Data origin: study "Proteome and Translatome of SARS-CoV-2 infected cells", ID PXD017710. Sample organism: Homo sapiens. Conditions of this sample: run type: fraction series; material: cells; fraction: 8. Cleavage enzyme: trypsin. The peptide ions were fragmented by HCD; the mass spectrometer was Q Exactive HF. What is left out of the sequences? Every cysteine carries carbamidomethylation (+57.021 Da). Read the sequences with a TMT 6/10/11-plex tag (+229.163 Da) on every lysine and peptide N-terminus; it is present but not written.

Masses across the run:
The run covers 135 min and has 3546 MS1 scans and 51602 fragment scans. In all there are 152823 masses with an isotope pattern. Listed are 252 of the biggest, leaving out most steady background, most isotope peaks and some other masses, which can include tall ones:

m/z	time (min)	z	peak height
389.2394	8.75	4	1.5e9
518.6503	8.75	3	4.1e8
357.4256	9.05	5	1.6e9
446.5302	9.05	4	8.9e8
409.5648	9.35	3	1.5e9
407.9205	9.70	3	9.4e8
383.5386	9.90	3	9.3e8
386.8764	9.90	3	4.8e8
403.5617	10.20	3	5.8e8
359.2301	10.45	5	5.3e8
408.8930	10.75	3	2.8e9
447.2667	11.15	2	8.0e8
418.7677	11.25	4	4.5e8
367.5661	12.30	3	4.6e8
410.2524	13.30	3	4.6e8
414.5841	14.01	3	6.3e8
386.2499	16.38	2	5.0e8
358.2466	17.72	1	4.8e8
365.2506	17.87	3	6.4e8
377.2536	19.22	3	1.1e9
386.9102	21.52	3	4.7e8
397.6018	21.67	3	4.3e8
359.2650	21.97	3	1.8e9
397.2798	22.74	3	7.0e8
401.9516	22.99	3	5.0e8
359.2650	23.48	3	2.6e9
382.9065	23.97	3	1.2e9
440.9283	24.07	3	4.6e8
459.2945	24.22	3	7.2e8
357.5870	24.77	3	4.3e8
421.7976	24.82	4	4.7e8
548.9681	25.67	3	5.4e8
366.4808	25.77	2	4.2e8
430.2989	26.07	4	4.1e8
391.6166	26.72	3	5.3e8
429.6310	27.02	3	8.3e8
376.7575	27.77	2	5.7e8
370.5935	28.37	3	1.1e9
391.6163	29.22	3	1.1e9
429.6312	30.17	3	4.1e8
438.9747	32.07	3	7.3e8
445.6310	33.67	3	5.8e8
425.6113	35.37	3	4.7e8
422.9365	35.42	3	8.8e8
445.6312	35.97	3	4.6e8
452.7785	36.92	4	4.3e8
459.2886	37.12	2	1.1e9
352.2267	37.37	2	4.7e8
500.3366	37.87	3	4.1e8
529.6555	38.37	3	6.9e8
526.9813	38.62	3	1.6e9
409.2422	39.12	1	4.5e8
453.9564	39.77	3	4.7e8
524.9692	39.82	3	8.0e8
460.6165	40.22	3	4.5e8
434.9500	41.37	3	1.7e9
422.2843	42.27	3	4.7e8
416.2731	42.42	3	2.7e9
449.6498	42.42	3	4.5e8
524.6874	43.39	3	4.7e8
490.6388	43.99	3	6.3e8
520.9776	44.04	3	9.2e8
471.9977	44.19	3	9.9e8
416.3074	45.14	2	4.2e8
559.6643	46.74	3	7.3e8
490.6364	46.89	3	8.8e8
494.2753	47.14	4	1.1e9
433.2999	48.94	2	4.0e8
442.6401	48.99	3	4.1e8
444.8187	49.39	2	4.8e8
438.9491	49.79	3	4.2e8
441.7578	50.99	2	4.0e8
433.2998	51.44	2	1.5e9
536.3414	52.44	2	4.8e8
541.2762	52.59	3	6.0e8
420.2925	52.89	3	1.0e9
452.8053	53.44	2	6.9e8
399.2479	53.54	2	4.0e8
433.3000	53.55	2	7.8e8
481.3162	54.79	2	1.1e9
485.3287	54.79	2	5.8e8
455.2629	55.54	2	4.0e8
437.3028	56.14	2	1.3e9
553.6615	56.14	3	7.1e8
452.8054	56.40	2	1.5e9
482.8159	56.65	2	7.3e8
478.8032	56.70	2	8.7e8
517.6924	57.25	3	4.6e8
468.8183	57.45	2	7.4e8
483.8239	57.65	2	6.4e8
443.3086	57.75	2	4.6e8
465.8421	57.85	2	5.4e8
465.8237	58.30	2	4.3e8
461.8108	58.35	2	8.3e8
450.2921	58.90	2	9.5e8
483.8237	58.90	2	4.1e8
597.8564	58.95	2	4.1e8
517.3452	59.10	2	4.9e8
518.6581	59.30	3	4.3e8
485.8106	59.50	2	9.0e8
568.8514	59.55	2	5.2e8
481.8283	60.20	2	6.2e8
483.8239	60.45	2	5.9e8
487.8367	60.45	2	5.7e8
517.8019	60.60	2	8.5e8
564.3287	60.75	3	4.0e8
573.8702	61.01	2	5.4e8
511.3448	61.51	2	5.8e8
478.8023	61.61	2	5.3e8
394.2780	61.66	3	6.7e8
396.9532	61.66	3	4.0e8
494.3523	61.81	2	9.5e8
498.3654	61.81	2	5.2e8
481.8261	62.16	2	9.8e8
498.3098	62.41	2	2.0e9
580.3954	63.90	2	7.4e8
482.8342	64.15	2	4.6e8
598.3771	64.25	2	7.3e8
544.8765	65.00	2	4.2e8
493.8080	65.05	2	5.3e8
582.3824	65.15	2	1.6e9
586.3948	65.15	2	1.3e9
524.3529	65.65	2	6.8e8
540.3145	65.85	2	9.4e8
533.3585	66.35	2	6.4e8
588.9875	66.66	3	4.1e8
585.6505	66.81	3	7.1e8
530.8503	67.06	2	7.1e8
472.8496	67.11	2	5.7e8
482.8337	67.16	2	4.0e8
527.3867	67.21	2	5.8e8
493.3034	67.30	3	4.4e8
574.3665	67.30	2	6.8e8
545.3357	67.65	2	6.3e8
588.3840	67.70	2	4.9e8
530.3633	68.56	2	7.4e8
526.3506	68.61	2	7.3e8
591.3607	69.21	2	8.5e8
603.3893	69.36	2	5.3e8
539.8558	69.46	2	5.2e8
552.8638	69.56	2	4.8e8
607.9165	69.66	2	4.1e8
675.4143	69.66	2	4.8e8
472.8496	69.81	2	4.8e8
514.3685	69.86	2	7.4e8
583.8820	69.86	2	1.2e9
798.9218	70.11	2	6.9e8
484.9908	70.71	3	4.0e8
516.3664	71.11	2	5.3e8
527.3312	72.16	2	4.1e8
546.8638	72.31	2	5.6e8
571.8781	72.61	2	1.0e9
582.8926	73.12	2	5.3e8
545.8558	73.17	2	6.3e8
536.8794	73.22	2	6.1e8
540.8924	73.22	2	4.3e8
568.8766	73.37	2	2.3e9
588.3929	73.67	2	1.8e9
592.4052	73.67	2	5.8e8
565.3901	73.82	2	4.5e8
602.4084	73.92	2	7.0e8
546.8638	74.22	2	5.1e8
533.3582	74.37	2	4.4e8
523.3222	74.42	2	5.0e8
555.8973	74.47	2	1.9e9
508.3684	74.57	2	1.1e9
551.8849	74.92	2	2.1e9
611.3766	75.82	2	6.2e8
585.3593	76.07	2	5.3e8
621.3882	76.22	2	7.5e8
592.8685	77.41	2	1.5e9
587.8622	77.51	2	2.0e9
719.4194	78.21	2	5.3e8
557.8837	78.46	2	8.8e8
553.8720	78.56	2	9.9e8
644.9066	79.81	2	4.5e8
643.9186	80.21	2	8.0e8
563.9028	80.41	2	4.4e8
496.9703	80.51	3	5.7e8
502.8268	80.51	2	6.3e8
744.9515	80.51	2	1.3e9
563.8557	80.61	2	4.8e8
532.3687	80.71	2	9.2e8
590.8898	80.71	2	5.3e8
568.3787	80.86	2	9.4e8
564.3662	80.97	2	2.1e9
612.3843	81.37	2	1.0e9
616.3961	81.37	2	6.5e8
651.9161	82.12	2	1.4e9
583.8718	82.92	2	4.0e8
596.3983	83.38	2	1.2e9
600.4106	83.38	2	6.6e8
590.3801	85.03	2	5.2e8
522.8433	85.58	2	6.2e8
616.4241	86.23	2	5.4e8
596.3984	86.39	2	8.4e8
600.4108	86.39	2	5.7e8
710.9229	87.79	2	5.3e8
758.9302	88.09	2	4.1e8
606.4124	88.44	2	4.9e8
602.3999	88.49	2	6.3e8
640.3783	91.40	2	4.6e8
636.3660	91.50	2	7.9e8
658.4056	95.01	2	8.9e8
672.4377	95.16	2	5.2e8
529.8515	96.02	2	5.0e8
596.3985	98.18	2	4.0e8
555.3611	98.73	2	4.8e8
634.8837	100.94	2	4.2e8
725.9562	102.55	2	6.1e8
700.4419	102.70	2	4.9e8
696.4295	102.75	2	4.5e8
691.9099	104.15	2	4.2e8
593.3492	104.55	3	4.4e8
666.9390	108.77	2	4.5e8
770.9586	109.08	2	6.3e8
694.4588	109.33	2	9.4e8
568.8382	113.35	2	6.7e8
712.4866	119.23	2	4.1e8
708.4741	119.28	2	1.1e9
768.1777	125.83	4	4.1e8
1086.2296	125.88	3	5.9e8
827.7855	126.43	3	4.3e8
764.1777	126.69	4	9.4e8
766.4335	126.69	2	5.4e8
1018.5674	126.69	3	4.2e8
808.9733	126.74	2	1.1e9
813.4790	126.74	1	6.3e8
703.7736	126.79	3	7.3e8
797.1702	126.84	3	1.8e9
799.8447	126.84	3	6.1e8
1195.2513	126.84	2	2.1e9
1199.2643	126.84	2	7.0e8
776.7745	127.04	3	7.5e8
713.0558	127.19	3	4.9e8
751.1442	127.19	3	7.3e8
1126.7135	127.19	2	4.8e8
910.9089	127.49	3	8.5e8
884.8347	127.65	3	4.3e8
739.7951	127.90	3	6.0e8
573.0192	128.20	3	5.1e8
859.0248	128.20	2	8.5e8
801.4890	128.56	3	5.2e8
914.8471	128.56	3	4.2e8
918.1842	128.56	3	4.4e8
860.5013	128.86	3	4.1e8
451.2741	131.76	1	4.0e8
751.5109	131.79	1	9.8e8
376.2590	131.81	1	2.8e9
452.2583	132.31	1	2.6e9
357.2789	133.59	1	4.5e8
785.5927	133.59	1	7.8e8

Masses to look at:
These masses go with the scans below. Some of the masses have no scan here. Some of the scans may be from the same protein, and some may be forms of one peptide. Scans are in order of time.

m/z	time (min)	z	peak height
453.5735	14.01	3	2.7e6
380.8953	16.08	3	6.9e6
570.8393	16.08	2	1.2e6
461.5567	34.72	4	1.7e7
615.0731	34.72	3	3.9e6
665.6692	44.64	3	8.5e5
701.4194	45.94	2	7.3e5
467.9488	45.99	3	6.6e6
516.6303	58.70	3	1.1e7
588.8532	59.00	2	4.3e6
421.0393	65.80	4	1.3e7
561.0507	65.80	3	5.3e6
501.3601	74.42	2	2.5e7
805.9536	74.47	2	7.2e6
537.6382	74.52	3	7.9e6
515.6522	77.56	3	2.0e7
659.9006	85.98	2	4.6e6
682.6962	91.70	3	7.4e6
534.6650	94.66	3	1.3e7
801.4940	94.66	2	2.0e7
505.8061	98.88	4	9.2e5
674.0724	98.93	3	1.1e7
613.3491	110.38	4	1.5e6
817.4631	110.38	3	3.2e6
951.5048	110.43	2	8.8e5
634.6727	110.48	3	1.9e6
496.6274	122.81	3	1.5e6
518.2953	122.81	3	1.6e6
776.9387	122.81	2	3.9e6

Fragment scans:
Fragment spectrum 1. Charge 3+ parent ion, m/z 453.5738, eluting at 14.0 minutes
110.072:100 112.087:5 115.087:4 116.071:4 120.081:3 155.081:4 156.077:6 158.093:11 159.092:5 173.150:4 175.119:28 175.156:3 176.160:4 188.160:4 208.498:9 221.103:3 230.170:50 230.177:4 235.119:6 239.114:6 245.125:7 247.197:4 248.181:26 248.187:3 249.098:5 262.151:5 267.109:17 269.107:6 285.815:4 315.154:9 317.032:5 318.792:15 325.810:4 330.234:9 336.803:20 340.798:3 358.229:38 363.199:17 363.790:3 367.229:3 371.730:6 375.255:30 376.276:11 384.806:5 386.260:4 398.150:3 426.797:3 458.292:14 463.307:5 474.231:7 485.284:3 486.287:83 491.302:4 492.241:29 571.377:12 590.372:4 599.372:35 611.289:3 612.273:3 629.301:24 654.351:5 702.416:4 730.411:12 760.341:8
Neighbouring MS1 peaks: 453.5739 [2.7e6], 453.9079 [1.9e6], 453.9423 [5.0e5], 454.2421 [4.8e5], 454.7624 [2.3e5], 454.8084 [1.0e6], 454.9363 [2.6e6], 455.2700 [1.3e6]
Putative peptide: QQLMHETSR
Reliability: 99%
Fragment ions: 110.072: imm(H), 486.287: b2, 230.170: cleaved tag, 358.229: b1, 599.372: b3, 492.241: y4, 175.119: y1, 629.301: y5, 363.199: y3, 267.109: int HE, 458.292: a2, 571.377: a3, 730.411: b4, 158.093: y1-NH3, 315.154: y5++, 330.234: a1, 760.341: y6, 245.125: y2-NH3, 474.231: y4-H2O, 269.107: int MH, 239.114: int HE-CO, 249.098: int HE-H2O, 262.151: y2, 112.087: imm(R-NH3), 702.416: a4, 612.273: y5-NH3, 398.150: int MHE, 611.289: y5-H2O

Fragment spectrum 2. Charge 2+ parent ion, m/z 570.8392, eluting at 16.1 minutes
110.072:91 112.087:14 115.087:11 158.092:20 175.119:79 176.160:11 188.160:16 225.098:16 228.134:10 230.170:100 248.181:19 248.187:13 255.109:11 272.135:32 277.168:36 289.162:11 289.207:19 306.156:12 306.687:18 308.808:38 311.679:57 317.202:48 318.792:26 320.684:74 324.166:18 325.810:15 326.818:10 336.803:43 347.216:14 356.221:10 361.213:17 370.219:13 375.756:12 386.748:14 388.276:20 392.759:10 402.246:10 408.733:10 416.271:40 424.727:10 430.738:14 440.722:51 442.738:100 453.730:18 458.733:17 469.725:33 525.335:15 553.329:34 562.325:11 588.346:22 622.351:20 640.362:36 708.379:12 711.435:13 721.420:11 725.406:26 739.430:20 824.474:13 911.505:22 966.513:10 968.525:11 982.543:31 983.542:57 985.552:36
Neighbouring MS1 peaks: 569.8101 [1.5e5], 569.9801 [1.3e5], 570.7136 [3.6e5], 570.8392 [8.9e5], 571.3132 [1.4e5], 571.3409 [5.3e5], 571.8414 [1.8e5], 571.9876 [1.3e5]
Putative peptide: SVHSVINR
Reliability: 99%
Fragment ions: 230.170: cleaved tag, 110.072: imm(H), 175.119: y1, 320.684: b4++, 311.679: b4-H2O++, 317.202: b1, 416.271: b2, 640.362: b4, 553.329: b3, 272.135: y2-NH3, 725.406: y6, 588.346: y5, 739.430: b5, 388.276: a2, 622.351: b4-H2O, 158.092: y1-NH3, 289.207: a1, 324.166: int VHS, 361.213: b5-H2O++, 225.098: int HS, 525.335: a3, 112.087: imm(R-NH3), 824.474: y7, 370.219: b5++, 711.435: a5, 306.156: int VHS-H2O, 708.379: y6-NH3, 562.325: p-NH3++, 289.162: y2, 721.420: b5-H2O, 402.246: y3, 228.134: int IN

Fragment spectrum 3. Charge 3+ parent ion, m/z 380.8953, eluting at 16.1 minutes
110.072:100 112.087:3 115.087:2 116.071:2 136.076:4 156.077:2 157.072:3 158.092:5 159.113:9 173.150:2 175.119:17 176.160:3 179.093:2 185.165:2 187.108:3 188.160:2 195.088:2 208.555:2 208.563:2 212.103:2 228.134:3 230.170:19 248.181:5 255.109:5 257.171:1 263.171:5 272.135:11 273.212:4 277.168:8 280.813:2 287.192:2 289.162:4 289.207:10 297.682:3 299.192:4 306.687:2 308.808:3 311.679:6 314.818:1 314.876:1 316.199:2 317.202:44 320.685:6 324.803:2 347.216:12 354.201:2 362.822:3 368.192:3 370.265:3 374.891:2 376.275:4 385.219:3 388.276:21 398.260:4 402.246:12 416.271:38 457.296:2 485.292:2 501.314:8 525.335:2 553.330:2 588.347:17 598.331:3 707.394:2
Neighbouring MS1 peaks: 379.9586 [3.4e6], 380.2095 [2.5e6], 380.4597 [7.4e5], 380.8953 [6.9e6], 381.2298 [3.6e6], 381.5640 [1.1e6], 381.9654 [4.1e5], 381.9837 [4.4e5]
The same neutral mass as scan 2, in a different charge state and at about the same time. The peaks in common include that scan's b1, b2, b3, b4++, y1, y2, y3 and y5.
Putative peptide: SVHSVINR
Reliability: 99%
Fragment ions: 110.072: imm(H), 317.202: b1, 416.271: b2, 388.276: a2, 230.170: cleaved tag, 175.119: y1, 588.347: y5, 402.246: y3, 272.135: y2-NH3, 289.207: a1, 159.113: int SV-CO, 277.168: b3++, 501.314: y4, 320.685: b4++, 311.679: b4-H2O++, 158.092: y1-NH3, 289.162: y2, 398.260: b2-H2O, 187.108: int SV, 385.219: y3-NH3, 112.087: imm(R-NH3), 228.134: int IN, 553.330: b3, 374.891: p-H2O+++, 525.335: a3, 354.201: y6-H2O++, 707.394: y6-H2O

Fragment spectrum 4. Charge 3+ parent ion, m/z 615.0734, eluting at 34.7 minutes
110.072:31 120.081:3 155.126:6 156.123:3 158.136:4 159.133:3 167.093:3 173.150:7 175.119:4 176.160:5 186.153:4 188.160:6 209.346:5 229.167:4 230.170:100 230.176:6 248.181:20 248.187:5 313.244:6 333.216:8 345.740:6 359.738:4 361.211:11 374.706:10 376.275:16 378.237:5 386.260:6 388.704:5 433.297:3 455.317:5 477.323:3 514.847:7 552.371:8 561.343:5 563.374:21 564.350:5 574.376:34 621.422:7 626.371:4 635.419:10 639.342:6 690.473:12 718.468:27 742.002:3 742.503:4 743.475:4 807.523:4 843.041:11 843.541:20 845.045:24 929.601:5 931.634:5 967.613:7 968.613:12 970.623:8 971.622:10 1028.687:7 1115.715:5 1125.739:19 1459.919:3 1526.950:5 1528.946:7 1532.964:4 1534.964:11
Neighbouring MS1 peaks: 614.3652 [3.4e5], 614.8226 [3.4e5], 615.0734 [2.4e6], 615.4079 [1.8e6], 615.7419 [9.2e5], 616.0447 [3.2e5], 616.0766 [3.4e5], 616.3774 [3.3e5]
Putative peptide: MKPPKPTK
Reliability: 99%
Fragment ions: 230.170: cleaved tag, 574.376: y3, 718.468: b2, 563.374: y6++, 1125.739: y6, 376.275: y1, 690.473: a2, 361.211: b1, 635.419: b5++, 552.371: int KPP, 333.216: a1, 514.847: y5++, 1028.687: y5, 931.634: y4, 359.738: b2++, 742.503: y7++ M+1, 742.002: y7++, 477.323: y2

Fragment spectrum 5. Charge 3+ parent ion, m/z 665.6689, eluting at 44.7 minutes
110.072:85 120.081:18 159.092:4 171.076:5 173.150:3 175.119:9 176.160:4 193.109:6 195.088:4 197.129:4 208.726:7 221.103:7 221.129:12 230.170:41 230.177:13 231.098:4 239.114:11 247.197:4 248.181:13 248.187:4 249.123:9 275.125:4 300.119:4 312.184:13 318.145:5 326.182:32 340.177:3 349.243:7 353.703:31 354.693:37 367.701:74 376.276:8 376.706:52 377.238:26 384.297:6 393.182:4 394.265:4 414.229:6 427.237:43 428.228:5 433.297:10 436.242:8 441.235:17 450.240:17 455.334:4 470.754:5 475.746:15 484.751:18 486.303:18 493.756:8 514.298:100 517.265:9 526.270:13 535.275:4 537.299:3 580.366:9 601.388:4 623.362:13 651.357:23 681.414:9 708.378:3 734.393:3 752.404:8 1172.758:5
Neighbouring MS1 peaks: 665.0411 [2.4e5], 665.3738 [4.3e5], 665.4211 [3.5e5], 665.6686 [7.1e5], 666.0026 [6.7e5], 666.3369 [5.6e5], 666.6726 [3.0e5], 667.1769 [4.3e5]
Putative peptide: CHGSGGSQQWTFGK
Reliability: 90%
Fragment ions: 110.072: imm(H), 230.170: cleaved tag, 120.081: imm(F), 433.297: y2, 681.414: y4, 580.366: y3, 376.276: y1, 159.092: imm(W), 393.182: b6++

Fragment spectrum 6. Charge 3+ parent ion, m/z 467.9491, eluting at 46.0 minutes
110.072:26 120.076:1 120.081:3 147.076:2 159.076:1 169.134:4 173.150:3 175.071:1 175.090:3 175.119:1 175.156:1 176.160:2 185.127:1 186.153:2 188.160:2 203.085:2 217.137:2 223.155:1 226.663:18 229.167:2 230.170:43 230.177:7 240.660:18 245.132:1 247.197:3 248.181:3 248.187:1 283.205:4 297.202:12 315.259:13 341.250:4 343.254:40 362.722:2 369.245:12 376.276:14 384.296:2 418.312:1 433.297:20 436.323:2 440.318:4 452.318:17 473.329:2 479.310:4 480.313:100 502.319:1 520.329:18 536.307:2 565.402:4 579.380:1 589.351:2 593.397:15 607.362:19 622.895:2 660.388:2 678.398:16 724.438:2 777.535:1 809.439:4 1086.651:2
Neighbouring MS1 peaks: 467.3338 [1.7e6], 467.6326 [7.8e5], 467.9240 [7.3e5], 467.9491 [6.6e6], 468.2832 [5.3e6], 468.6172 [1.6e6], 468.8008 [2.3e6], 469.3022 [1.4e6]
Putative peptide: LHLMASSGK
Reliability: 99%
Fragment ions: 480.313: b2, 230.170: cleaved tag, 343.254: b1, 110.072: imm(H), 433.297: y2, 607.362: y4, 240.660: b2++, 520.329: y3, 452.318: a2, 678.398: y5, 593.397: b3, 376.276: y1, 315.259: a1, 297.202: b3++, 565.402: a3, 809.439: y6, 175.090: int MA-CO, 724.438: b4, 660.388: y5-H2O, 147.076: int SS-CO, 217.137: int LM-CO, 362.722: b4++, 203.085: int MA, 589.351: y4-H2O, 159.076: int AS, 245.132: int LM, 502.319: y3-H2O, 175.071: int SS

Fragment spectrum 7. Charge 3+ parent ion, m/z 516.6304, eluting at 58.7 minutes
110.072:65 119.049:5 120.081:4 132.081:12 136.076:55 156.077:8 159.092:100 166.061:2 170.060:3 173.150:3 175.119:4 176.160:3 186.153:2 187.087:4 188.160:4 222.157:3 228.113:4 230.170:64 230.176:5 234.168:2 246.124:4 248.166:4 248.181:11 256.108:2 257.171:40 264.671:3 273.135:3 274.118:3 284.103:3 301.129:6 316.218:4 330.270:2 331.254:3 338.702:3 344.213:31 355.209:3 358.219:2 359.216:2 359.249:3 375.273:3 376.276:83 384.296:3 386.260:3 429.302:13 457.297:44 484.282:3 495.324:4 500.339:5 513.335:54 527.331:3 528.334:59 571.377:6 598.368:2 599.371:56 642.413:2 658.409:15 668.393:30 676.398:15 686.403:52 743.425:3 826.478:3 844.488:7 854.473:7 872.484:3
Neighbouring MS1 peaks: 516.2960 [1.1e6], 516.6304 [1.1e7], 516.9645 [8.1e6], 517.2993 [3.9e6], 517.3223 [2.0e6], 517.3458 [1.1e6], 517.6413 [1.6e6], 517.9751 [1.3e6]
Putative peptide: NLAASWYHK
Reliability: 99%
Fragment ions: 159.092: imm(W), 376.276: y1, 110.072: imm(H), 230.170: cleaved tag, 528.334: b3, 599.371: b4, 136.076: imm(Y), 513.335: y2, 686.403: b5, 457.297: b2, 257.171: y2++, 344.213: b1, 668.393: b5-H2O, 658.409: a5, 676.398: y3, 429.302: a2, 844.488: a6, 854.473: b6-H2O, 301.129: int YH, 571.377: a4, 500.339: a3, 495.324: y2-H2O, 246.124: int SW-CO, 316.218: a1, 872.484: b6, 274.118: int SW, 359.249: y1-NH3, 273.135: int YH-CO, 338.702: y3++, 256.108: int SW-H2O

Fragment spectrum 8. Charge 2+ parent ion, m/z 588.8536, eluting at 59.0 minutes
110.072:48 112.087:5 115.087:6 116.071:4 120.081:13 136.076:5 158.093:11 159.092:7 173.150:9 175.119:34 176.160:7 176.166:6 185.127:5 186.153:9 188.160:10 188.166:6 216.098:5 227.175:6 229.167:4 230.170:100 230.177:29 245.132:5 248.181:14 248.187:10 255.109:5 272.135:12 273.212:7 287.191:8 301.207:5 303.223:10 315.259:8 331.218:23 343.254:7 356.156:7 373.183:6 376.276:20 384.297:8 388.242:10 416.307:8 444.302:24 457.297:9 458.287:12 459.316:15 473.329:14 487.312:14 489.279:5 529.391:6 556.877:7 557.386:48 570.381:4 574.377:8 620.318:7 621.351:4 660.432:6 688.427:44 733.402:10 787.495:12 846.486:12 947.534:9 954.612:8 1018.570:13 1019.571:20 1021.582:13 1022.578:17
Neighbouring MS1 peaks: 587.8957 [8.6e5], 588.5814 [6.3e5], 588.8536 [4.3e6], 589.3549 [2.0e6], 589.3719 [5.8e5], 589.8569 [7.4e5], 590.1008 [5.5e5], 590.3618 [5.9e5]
Putative peptide: TILMVTNR
Reliability: 99%
Fragment ions: 230.170: cleaved tag, 557.386: b3, 688.427: b4, 175.119: y1, 444.302: b2, 331.218: b1, 846.486: y7, 272.135: y2-NH3, 787.495: b5, 158.093: y1-NH3, 733.402: y6, 303.223: a1, 416.307: a2, 620.318: y5, 373.183: y3-NH3, 660.432: a4, 529.391: a3, 112.087: imm(R-NH3), 489.279: y4

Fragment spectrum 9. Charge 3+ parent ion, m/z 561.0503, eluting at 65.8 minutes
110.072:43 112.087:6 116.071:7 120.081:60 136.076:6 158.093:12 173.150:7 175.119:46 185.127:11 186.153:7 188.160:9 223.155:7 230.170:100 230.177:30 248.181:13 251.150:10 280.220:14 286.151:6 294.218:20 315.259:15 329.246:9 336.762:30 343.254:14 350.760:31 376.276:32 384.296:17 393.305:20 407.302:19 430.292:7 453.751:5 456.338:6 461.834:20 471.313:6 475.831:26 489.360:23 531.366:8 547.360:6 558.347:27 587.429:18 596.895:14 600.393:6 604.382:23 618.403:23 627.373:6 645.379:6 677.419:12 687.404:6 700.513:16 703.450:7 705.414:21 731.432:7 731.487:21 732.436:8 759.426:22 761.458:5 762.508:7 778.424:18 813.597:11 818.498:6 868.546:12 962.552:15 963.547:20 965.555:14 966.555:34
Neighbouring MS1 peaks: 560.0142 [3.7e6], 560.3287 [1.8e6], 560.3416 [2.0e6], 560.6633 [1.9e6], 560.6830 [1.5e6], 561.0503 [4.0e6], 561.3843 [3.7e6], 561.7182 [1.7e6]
Putative peptide: KLIHLEIK
Reliability: 99%
Fragment ions: 230.170: cleaved tag, 110.072: imm(H), 376.276: y1, 350.760: b2++, 475.831: b4++, 618.403: y3, 489.360: y2, 731.487: y4, 294.218: b1++, 407.302: b3++, 587.429: b1, 700.513: b2, 596.895: b6++, 868.546: y5, 813.597: b3, 600.393: y3-H2O

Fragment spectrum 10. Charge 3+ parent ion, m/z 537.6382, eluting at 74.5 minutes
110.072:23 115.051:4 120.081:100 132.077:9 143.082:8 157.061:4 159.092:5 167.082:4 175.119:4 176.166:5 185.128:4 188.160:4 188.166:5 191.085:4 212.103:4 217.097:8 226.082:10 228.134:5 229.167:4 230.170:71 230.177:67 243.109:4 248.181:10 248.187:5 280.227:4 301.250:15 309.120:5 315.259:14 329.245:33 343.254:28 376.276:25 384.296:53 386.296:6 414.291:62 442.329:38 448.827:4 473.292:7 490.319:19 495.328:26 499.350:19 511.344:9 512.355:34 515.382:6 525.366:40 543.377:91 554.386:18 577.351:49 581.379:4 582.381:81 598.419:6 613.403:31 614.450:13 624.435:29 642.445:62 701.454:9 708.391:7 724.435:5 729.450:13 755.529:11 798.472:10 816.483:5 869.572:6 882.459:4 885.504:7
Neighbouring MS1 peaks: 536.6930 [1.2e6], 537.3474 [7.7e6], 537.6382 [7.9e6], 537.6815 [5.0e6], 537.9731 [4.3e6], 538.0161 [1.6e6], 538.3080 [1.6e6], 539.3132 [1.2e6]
Putative peptide: IAPAFSSMSNK
Reliability: 99%
Fragment ions: 120.081: imm(F), 582.381: b4, 230.170: cleaved tag, 414.291: b2, 577.351: y3, 343.254: b1, 376.276: y1, 490.319: y2, 554.386: a4, 315.259: a1, 729.450: b5, 798.472: b6-H2O, 701.454: a5, 511.344: b3, 885.504: b7-H2O, 708.391: y4, 473.292: y2-NH3, 386.296: a2, 816.483: b6, 882.459: y6

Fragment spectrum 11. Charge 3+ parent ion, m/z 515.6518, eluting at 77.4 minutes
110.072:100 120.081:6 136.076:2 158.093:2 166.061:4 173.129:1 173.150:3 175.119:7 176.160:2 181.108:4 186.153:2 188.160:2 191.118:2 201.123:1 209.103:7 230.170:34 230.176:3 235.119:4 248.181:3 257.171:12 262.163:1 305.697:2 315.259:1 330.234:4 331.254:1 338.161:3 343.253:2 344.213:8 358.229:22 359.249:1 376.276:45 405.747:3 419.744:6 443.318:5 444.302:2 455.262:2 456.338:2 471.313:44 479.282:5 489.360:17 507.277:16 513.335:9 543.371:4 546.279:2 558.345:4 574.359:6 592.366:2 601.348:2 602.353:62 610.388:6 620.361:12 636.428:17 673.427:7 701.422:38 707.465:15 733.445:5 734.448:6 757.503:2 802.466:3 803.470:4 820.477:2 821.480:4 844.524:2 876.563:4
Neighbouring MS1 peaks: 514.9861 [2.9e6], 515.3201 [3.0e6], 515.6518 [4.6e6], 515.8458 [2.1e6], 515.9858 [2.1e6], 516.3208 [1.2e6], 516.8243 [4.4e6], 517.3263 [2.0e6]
Putative peptide: QLMVHAFIK
Reliability: 99%
Fragment ions: 110.072: imm(H), 602.353: b3, 376.276: y1, 471.313: b2, 701.422: b4, 230.170: cleaved tag, 358.229: b1, 636.428: y3, 489.360: y2, 707.465: y4, 209.103: int HA, 673.427: a4, 574.359: a3, 419.744: b5++, 120.081: imm(F), 443.318: a2, 181.108: int HA-CO, 330.234: a1, 820.477: b5-H2O, 455.262: b6++, 844.524: y5, 359.249: y1-NH3

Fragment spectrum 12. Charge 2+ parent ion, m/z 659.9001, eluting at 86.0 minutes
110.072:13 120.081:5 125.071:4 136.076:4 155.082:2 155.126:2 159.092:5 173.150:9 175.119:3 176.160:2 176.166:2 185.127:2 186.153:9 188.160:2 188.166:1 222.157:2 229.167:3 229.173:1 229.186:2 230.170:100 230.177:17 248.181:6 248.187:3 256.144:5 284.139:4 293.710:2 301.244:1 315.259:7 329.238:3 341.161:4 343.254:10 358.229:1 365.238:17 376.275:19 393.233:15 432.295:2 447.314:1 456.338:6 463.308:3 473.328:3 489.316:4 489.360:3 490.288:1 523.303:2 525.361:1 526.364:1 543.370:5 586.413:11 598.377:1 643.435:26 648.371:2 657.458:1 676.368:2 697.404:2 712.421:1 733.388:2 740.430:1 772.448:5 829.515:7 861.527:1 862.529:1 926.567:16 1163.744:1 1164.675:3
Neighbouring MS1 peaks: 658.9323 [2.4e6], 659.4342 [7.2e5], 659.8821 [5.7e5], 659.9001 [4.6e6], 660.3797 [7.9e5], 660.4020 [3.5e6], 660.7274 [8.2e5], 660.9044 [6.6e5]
Putative peptide: YPWGPLK
Reliability: 99%
Fragment ions: 230.170: cleaved tag, 643.435: y4, 376.275: y1, 365.238: a1, 926.567: y6, 393.233: b1, 586.413: y3, 829.515: y5, 159.092: imm(W), 136.076: imm(Y), 341.161: int PWG, 489.360: y2, 648.371: a3, 733.388: b4, 676.368: b3, 490.288: b2

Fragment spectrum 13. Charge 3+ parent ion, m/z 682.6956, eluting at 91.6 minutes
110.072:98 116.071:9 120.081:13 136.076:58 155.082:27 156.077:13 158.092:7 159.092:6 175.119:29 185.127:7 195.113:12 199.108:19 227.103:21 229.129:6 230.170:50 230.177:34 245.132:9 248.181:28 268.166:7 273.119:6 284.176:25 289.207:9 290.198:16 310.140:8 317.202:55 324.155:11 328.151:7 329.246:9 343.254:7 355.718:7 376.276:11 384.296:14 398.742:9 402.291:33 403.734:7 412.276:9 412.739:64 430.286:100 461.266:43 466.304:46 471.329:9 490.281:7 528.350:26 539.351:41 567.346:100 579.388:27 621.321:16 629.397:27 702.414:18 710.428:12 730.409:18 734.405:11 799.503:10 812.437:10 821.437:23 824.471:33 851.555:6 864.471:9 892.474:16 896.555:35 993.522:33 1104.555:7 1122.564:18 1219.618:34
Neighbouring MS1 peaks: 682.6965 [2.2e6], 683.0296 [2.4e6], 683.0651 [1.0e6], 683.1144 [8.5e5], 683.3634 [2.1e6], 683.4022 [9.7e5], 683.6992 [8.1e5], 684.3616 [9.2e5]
Putative peptide: SIHYPPETASIMLMAR
Reliability: 99%
Fragment ions: 430.286: b2, 567.346: b3, 110.072: imm(H), 136.076: imm(Y), 317.202: b1, 230.170: cleaved tag, 539.351: a3, 1219.618: y11, 993.522: y9, 402.291: a2, 175.119: y1, 284.176: b3++, 821.437: y7, 227.103: int PE, 199.108: int PE-CO, 1122.564: y10, 702.414: a4, 730.409: b4, 892.474: y8, 621.321: y5, 195.113: int PP, 324.155: int PPE, 734.405: y6, 412.276: b2-H2O, 289.207: a1, 245.132: int IM, 310.140: int PET-H2O, 490.281: y4, 328.151: int PET, 158.092: y1-NH3, 1104.555: y10-H2O, 229.129: y2-NH3

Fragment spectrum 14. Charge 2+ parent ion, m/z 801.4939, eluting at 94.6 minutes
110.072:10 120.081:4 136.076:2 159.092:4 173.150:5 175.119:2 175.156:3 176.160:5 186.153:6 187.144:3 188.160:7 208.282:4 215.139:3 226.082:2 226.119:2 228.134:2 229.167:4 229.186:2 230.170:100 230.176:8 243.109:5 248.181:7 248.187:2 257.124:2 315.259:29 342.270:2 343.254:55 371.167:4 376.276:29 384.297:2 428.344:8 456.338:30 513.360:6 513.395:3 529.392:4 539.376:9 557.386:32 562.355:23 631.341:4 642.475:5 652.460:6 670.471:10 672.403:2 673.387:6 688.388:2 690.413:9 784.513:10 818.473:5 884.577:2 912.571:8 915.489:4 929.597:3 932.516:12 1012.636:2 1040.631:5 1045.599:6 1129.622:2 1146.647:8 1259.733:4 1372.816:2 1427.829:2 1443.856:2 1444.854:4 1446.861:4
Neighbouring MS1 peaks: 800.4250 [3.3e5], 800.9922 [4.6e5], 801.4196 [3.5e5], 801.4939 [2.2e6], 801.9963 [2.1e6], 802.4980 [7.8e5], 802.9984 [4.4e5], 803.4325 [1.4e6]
Putative peptide: LITINQQWK
Reliability: 99%
Fragment ions: 230.170: cleaved tag, 343.254: b1, 557.386: b3, 456.338: b2, 315.259: a1, 376.276: y1, 562.355: y2, 932.516: y5, 784.513: b5, 670.471: b4, 690.413: y3, 539.376: b3-H2O, 1146.647: y7, 428.344: a2, 912.571: b6, 652.460: b4-H2O, 673.387: y3-NH3, 1045.599: y6, 1040.631: b7, 818.473: y4, 243.109: int NQ, 642.475: a4, 915.489: y5-NH3, 159.092: imm(W), 1259.733: y8, 371.167: int NQQ, 529.392: a3, 187.144: int IT-CO, 215.139: int IT, 1012.636: a7, 228.134: int IN, 1129.622: y7-NH3, 884.577: a6, 672.403: y3-H2O, 257.124: int QQ

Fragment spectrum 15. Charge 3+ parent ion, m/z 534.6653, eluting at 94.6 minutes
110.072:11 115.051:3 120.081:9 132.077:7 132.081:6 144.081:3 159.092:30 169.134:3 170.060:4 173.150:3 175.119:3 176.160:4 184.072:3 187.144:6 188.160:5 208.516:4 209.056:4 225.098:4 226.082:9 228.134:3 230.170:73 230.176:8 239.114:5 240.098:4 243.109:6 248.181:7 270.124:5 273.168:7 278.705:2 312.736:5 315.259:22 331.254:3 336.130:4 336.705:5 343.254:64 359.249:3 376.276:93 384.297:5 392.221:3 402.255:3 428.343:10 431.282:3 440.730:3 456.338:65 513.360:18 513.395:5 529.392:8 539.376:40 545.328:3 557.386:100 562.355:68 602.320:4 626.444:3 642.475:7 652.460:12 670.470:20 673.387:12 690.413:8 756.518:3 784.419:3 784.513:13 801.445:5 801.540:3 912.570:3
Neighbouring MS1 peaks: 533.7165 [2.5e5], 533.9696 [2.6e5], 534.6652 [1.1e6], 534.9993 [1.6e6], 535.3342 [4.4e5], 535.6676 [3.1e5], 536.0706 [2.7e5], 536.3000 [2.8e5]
The same neutral mass as scan 14, in a different charge state and at about the same time. Shared peaks include that scan's b2, b3, b4, b5, b6, y1, y2 and y3.
Putative peptide: LITINQQWK
Reliability: 99%
Fragment ions: 557.386: b3, 376.276: y1, 230.170: cleaved tag, 562.355: y2, 456.338: b2, 343.254: b1, 539.376: b3-H2O, 159.092: imm(W), 315.259: a1, 670.470: b4, 784.513: b5, 652.460: b4-H2O, 673.387: y3-NH3, 428.343: a2, 690.413: y3, 529.392: a3, 642.475: a4, 273.168: y2-NH3++, 243.109: int NQ, 801.445: y4-NH3, 912.570: b6, 756.518: a5, 228.134: int IN, 359.249: y1-NH3, 545.328: y2-NH3

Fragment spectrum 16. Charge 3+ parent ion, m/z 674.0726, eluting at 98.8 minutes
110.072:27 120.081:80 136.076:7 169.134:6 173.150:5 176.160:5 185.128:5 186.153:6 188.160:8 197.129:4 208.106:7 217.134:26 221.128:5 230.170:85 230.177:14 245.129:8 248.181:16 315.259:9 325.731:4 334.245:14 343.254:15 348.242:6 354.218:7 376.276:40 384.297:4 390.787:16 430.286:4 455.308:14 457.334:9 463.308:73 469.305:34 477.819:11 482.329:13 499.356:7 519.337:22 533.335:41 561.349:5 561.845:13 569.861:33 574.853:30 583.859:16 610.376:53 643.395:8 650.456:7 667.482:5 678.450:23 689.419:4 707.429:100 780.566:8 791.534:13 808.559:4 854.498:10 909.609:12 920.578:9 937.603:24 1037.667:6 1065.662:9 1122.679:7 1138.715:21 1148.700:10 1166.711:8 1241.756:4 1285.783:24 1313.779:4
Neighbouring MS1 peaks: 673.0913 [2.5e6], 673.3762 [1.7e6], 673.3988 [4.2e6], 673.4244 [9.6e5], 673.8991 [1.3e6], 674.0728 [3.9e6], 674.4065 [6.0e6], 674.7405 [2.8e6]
Putative peptide: IRPVIEQTFPFSK
Reliability: 99%
Fragment ions: 707.429: y4, 230.170: cleaved tag, 120.081: imm(F), 463.308: y2, 610.376: y3, 533.335: b7++, 376.276: y1, 469.305: b6++, 574.853: b8-H2O++, 217.134: int FP-CO, 1285.783: a9, 937.603: b6, 678.450: b4-NH3, 1138.715: a8, 583.859: b8++, 343.254: b1, 791.534: b5-NH3, 482.329: b2-NH3, 909.609: a6, 1148.700: b8-H2O, 854.498: y5, 1065.662: b7, 315.259: a1, 920.578: b6-NH3, 780.566: a5, 245.129: int FP, 1166.711: b8, 354.218: y4++, 499.356: b2, 348.242: b4++, 1037.667: a7, 169.134: int PV-CO, 808.559: b5, 197.129: int PV, 689.419: y4-H2O, 1313.779: b9

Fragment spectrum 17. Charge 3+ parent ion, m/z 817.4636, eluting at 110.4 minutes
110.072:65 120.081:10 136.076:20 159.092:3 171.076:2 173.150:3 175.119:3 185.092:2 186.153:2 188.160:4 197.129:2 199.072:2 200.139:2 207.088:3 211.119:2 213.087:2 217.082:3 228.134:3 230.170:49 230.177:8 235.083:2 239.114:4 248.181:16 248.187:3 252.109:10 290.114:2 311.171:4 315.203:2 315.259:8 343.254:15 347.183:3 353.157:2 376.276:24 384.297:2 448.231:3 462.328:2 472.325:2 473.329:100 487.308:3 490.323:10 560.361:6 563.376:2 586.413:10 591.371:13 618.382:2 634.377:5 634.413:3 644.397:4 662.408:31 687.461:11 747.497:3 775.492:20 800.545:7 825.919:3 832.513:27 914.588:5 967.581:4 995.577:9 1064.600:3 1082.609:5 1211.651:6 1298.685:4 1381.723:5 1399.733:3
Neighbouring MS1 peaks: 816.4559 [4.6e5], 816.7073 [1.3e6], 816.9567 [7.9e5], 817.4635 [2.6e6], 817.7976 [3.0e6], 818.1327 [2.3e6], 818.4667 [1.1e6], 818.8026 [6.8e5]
Putative peptide: LFTAIGYSESTHNLTLPK
Reliability: 99%
Fragment ions: 473.329: y2, 110.072: imm(H), 230.170: cleaved tag, 662.408: b4, 832.513: b6, 376.276: y1, 136.076: imm(Y), 775.492: b5, 343.254: b1, 591.371: b3, 687.461: y4, 120.081: imm(F), 586.413: y3, 490.323: b2, 252.109: int HN, 995.577: b7, 315.259: a1, 800.545: y5, 1211.651: b9, 1381.723: b11-H2O, 914.588: y6, 1082.609: b8, 1298.685: b10, 239.114: int TH, 967.581: a7, 644.397: b4-H2O, 228.134: int NL, 634.413: a4, 747.497: a5, 825.919: b13++, 217.082: int SE, 1399.733: b11, 1064.600: b8-H2O, 462.328: a2, 353.157: int THN, 563.376: a3, 211.119: int TH-CO, 199.072: int SE-H2O, 200.139: int NL-CO

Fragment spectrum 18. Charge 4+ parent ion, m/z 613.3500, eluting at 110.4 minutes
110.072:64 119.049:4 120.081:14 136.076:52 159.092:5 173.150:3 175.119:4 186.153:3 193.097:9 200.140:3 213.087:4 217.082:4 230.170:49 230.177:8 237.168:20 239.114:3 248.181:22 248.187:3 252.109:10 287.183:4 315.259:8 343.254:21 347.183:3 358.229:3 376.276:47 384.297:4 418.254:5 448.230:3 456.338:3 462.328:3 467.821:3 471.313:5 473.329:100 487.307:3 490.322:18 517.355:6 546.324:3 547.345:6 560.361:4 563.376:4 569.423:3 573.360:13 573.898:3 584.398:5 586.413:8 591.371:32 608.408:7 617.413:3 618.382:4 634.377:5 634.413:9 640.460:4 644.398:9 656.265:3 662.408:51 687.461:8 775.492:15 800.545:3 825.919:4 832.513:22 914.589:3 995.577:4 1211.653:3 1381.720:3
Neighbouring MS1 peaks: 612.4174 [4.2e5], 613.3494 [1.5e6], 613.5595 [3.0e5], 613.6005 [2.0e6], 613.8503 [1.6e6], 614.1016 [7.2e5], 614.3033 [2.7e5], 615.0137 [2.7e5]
The same neutral mass as scan 17, at another charge and at about the same time. The peaks in common include that scan's b9, b13++, y1, y2, y3, y4, y5 and y6.
Putative peptide: LFTAIGYSESTHNLTLPK
Reliability: 99%
Fragment ions: 473.329: y2, 110.072: imm(H), 136.076: imm(Y), 662.408: b4, 230.170: cleaved tag, 376.276: y1, 591.371: b3, 832.513: b6, 343.254: b1, 237.168: y2++, 490.322: b2, 775.492: b5, 120.081: imm(F), 573.360: b3-H2O, 252.109: int HN, 644.398: b4-H2O, 634.413: a4, 315.259: a1, 687.461: y4, 586.413: y3, 825.919: b13++, 995.577: b7, 217.082: int SE, 563.376: a3, 462.328: a2, 239.114: int TH, 914.589: y6, 800.545: y5, 1381.720: b11-H2O, 1211.653: b9

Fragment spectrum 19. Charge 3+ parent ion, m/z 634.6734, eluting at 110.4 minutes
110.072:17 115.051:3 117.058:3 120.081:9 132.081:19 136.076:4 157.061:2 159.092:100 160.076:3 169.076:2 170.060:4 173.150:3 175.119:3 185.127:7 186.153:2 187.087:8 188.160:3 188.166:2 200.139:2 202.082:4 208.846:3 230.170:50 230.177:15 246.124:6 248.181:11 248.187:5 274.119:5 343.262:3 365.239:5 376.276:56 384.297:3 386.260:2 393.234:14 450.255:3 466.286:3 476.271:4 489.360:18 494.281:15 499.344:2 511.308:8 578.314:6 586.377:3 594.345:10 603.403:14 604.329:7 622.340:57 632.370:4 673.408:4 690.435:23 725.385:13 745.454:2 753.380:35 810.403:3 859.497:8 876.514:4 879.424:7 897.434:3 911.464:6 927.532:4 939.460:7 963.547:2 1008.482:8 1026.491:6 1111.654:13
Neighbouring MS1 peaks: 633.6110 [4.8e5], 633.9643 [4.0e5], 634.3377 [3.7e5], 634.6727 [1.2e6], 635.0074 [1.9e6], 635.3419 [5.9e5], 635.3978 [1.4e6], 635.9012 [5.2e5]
Putative peptide: YTQMWSWSNIK
Reliability: 99%
Fragment ions: 159.092: imm(W), 622.340: b3, 376.276: y1, 230.170: cleaved tag, 753.380: b4, 690.435: y4, 489.360: y2, 494.281: b2, 393.234: b1, 603.403: y3, 725.385: a4, 594.345: a3, 1008.482: b6-H2O, 939.460: b5, 604.329: b3-H2O, 911.464: a5, 1026.491: b6, 246.124: int WS-CO, 274.119: int WS, 365.239: a1, 136.076: imm(Y), 673.408: y4-NH3, 876.514: y5, 202.082: int SN, 476.271: b2-H2O, 586.377: y3-NH3, 466.286: a2, 963.547: y6

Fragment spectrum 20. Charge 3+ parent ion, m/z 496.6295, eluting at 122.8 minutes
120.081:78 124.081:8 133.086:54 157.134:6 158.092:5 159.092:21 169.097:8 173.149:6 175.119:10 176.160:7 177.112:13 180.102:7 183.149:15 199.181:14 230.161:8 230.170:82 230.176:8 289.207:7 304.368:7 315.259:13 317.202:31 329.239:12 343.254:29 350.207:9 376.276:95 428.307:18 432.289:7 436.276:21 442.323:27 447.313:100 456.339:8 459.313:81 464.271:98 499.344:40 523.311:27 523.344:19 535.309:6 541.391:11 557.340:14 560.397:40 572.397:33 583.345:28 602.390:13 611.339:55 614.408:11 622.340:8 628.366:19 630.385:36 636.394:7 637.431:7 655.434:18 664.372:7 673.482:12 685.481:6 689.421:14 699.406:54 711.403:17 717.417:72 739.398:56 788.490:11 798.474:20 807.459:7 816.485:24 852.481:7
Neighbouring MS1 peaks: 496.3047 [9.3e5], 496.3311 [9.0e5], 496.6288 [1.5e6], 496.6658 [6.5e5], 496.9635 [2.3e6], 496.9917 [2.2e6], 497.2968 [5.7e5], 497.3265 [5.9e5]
Putative peptide: SFFQLLM(ox)K
Reliability: 90%
Fragment ions: 464.271: b2, 376.276: y1, 230.170: cleaved tag, 459.313: y2-CH4SO, 120.081: imm(F), 739.398: b4, 611.339: b3, 572.397: y3-CH4SO, 317.202: b1, 583.345: a3, 523.311: y2, 436.276: a2, 711.403: a4, 636.394: y3, 852.481: b5, 289.207: a1, 685.481: y4-CH4SO

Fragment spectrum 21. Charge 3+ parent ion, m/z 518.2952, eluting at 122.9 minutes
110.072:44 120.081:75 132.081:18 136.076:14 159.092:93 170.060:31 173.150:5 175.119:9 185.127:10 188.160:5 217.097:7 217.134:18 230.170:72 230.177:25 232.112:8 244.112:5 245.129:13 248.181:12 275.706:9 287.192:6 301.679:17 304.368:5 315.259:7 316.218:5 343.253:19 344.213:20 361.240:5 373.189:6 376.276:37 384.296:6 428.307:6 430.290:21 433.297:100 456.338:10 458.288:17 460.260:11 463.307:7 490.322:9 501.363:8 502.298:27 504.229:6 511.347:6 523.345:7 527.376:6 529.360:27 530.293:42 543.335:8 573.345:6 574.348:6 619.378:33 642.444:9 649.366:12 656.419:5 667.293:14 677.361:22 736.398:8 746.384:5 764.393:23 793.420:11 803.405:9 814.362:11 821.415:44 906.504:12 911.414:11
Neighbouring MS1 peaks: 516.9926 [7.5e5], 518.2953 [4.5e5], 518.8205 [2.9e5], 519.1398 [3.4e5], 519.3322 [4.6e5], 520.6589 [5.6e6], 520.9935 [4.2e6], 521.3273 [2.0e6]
Putative peptide: GGWFSGLWGK
Reliability: 99%
Fragment ions: 433.297: y2, 159.092: imm(W), 120.081: imm(F), 230.170: cleaved tag, 821.415: b6, 530.293: b3, 376.276: y1, 619.378: y3, 502.298: a3, 764.393: b5, 677.361: b4, 344.213: b2, 301.679: y3-NH3++, 649.366: a4, 793.420: a6, 803.405: b6-H2O, 736.398: a5, 287.192: b1, 316.218: a2, 746.384: b5-H2O

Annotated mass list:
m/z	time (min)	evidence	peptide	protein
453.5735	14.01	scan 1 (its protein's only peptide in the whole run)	QQLMHETSR	CCDC90B (rests on one peptide)
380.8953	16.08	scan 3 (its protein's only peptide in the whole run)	SVHSVINR	GALNT5 (rests on one peptide)
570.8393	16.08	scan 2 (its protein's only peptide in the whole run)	SVHSVINR	GALNT5 (rests on one peptide)
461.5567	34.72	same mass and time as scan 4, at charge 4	MKPPKPTK	CTCF (or a close relative)
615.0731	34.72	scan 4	MKPPKPTK	CTCF (or a close relative)
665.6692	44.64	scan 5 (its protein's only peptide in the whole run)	CHGSGGSQQWTFGK	GALNT11 (rests on one peptide)
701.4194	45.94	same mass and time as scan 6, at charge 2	LHLMASSGK	VPS13C
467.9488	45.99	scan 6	LHLMASSGK	VPS13C
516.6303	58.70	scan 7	NLAASWYHK	VPS13C
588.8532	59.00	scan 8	TILMVTNR	VPS13C
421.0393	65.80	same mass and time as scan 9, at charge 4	KLIHLEIK	MAP2K1 (or a close relative)
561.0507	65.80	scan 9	KLIHLEIK	MAP2K1 (or a close relative)
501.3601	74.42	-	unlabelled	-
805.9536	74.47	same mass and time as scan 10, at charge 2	IAPAFSSMSNK	TXNL1
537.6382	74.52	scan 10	IAPAFSSMSNK	TXNL1
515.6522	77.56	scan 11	QLMVHAFIK	MAP2K1
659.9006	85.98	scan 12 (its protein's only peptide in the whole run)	YPWGPLK	NPR3 (rests on one peptide)
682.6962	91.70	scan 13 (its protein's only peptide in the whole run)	SIHYPPETASIMLMAR	SMYD5 (rests on one peptide)
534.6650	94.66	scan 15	LITINQQWK	NMES1
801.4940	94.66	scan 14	LITINQQWK	NMES1
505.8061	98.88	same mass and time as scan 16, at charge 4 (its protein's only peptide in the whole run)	IRPVIEQTFPFSK	RTN4IP1 (rests on one peptide)
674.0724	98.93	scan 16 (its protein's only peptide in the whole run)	IRPVIEQTFPFSK	RTN4IP1 (rests on one peptide)
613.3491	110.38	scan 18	LFTAIGYSESTHNLTLPK	VPS13C
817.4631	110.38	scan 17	LFTAIGYSESTHNLTLPK	VPS13C
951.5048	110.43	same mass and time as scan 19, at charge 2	YTQMWSWSNIK	VPS13C
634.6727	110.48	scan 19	YTQMWSWSNIK	VPS13C
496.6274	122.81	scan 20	SFFQLLM(ox)K	NMES1
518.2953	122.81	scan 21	GGWFSGLWGK	VPS13C
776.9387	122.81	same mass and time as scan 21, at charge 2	GGWFSGLWGK	VPS13C

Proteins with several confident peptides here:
- Scans 6, 7, 8, 17, 18, 19 and 21: 6 peptides of Intermembrane lipid transfer protein VPS13C (VPS13C, Q709C8). These scans cover residues 389-399, 471-480, 508-525, 1330-1338, 1974-1982 and 3644-3651 of its 3753 residues.
- Scans 9 and 11: 2 peptides of Dual specificity mitogen-activated protein kinase kinase 1 (MAP2K1, Q02750). These scans cover residues 97-104 and 354-362 of its 393 residues. 1 of the peptides could also come from a close relative.
- Scans 14, 15 and 20: 2 peptides of Normal mucosa of esophagus-specific gene 1 protein (NMES1, Q9C002). These scans cover residues 2-9 and 62-70 of its 83 residues.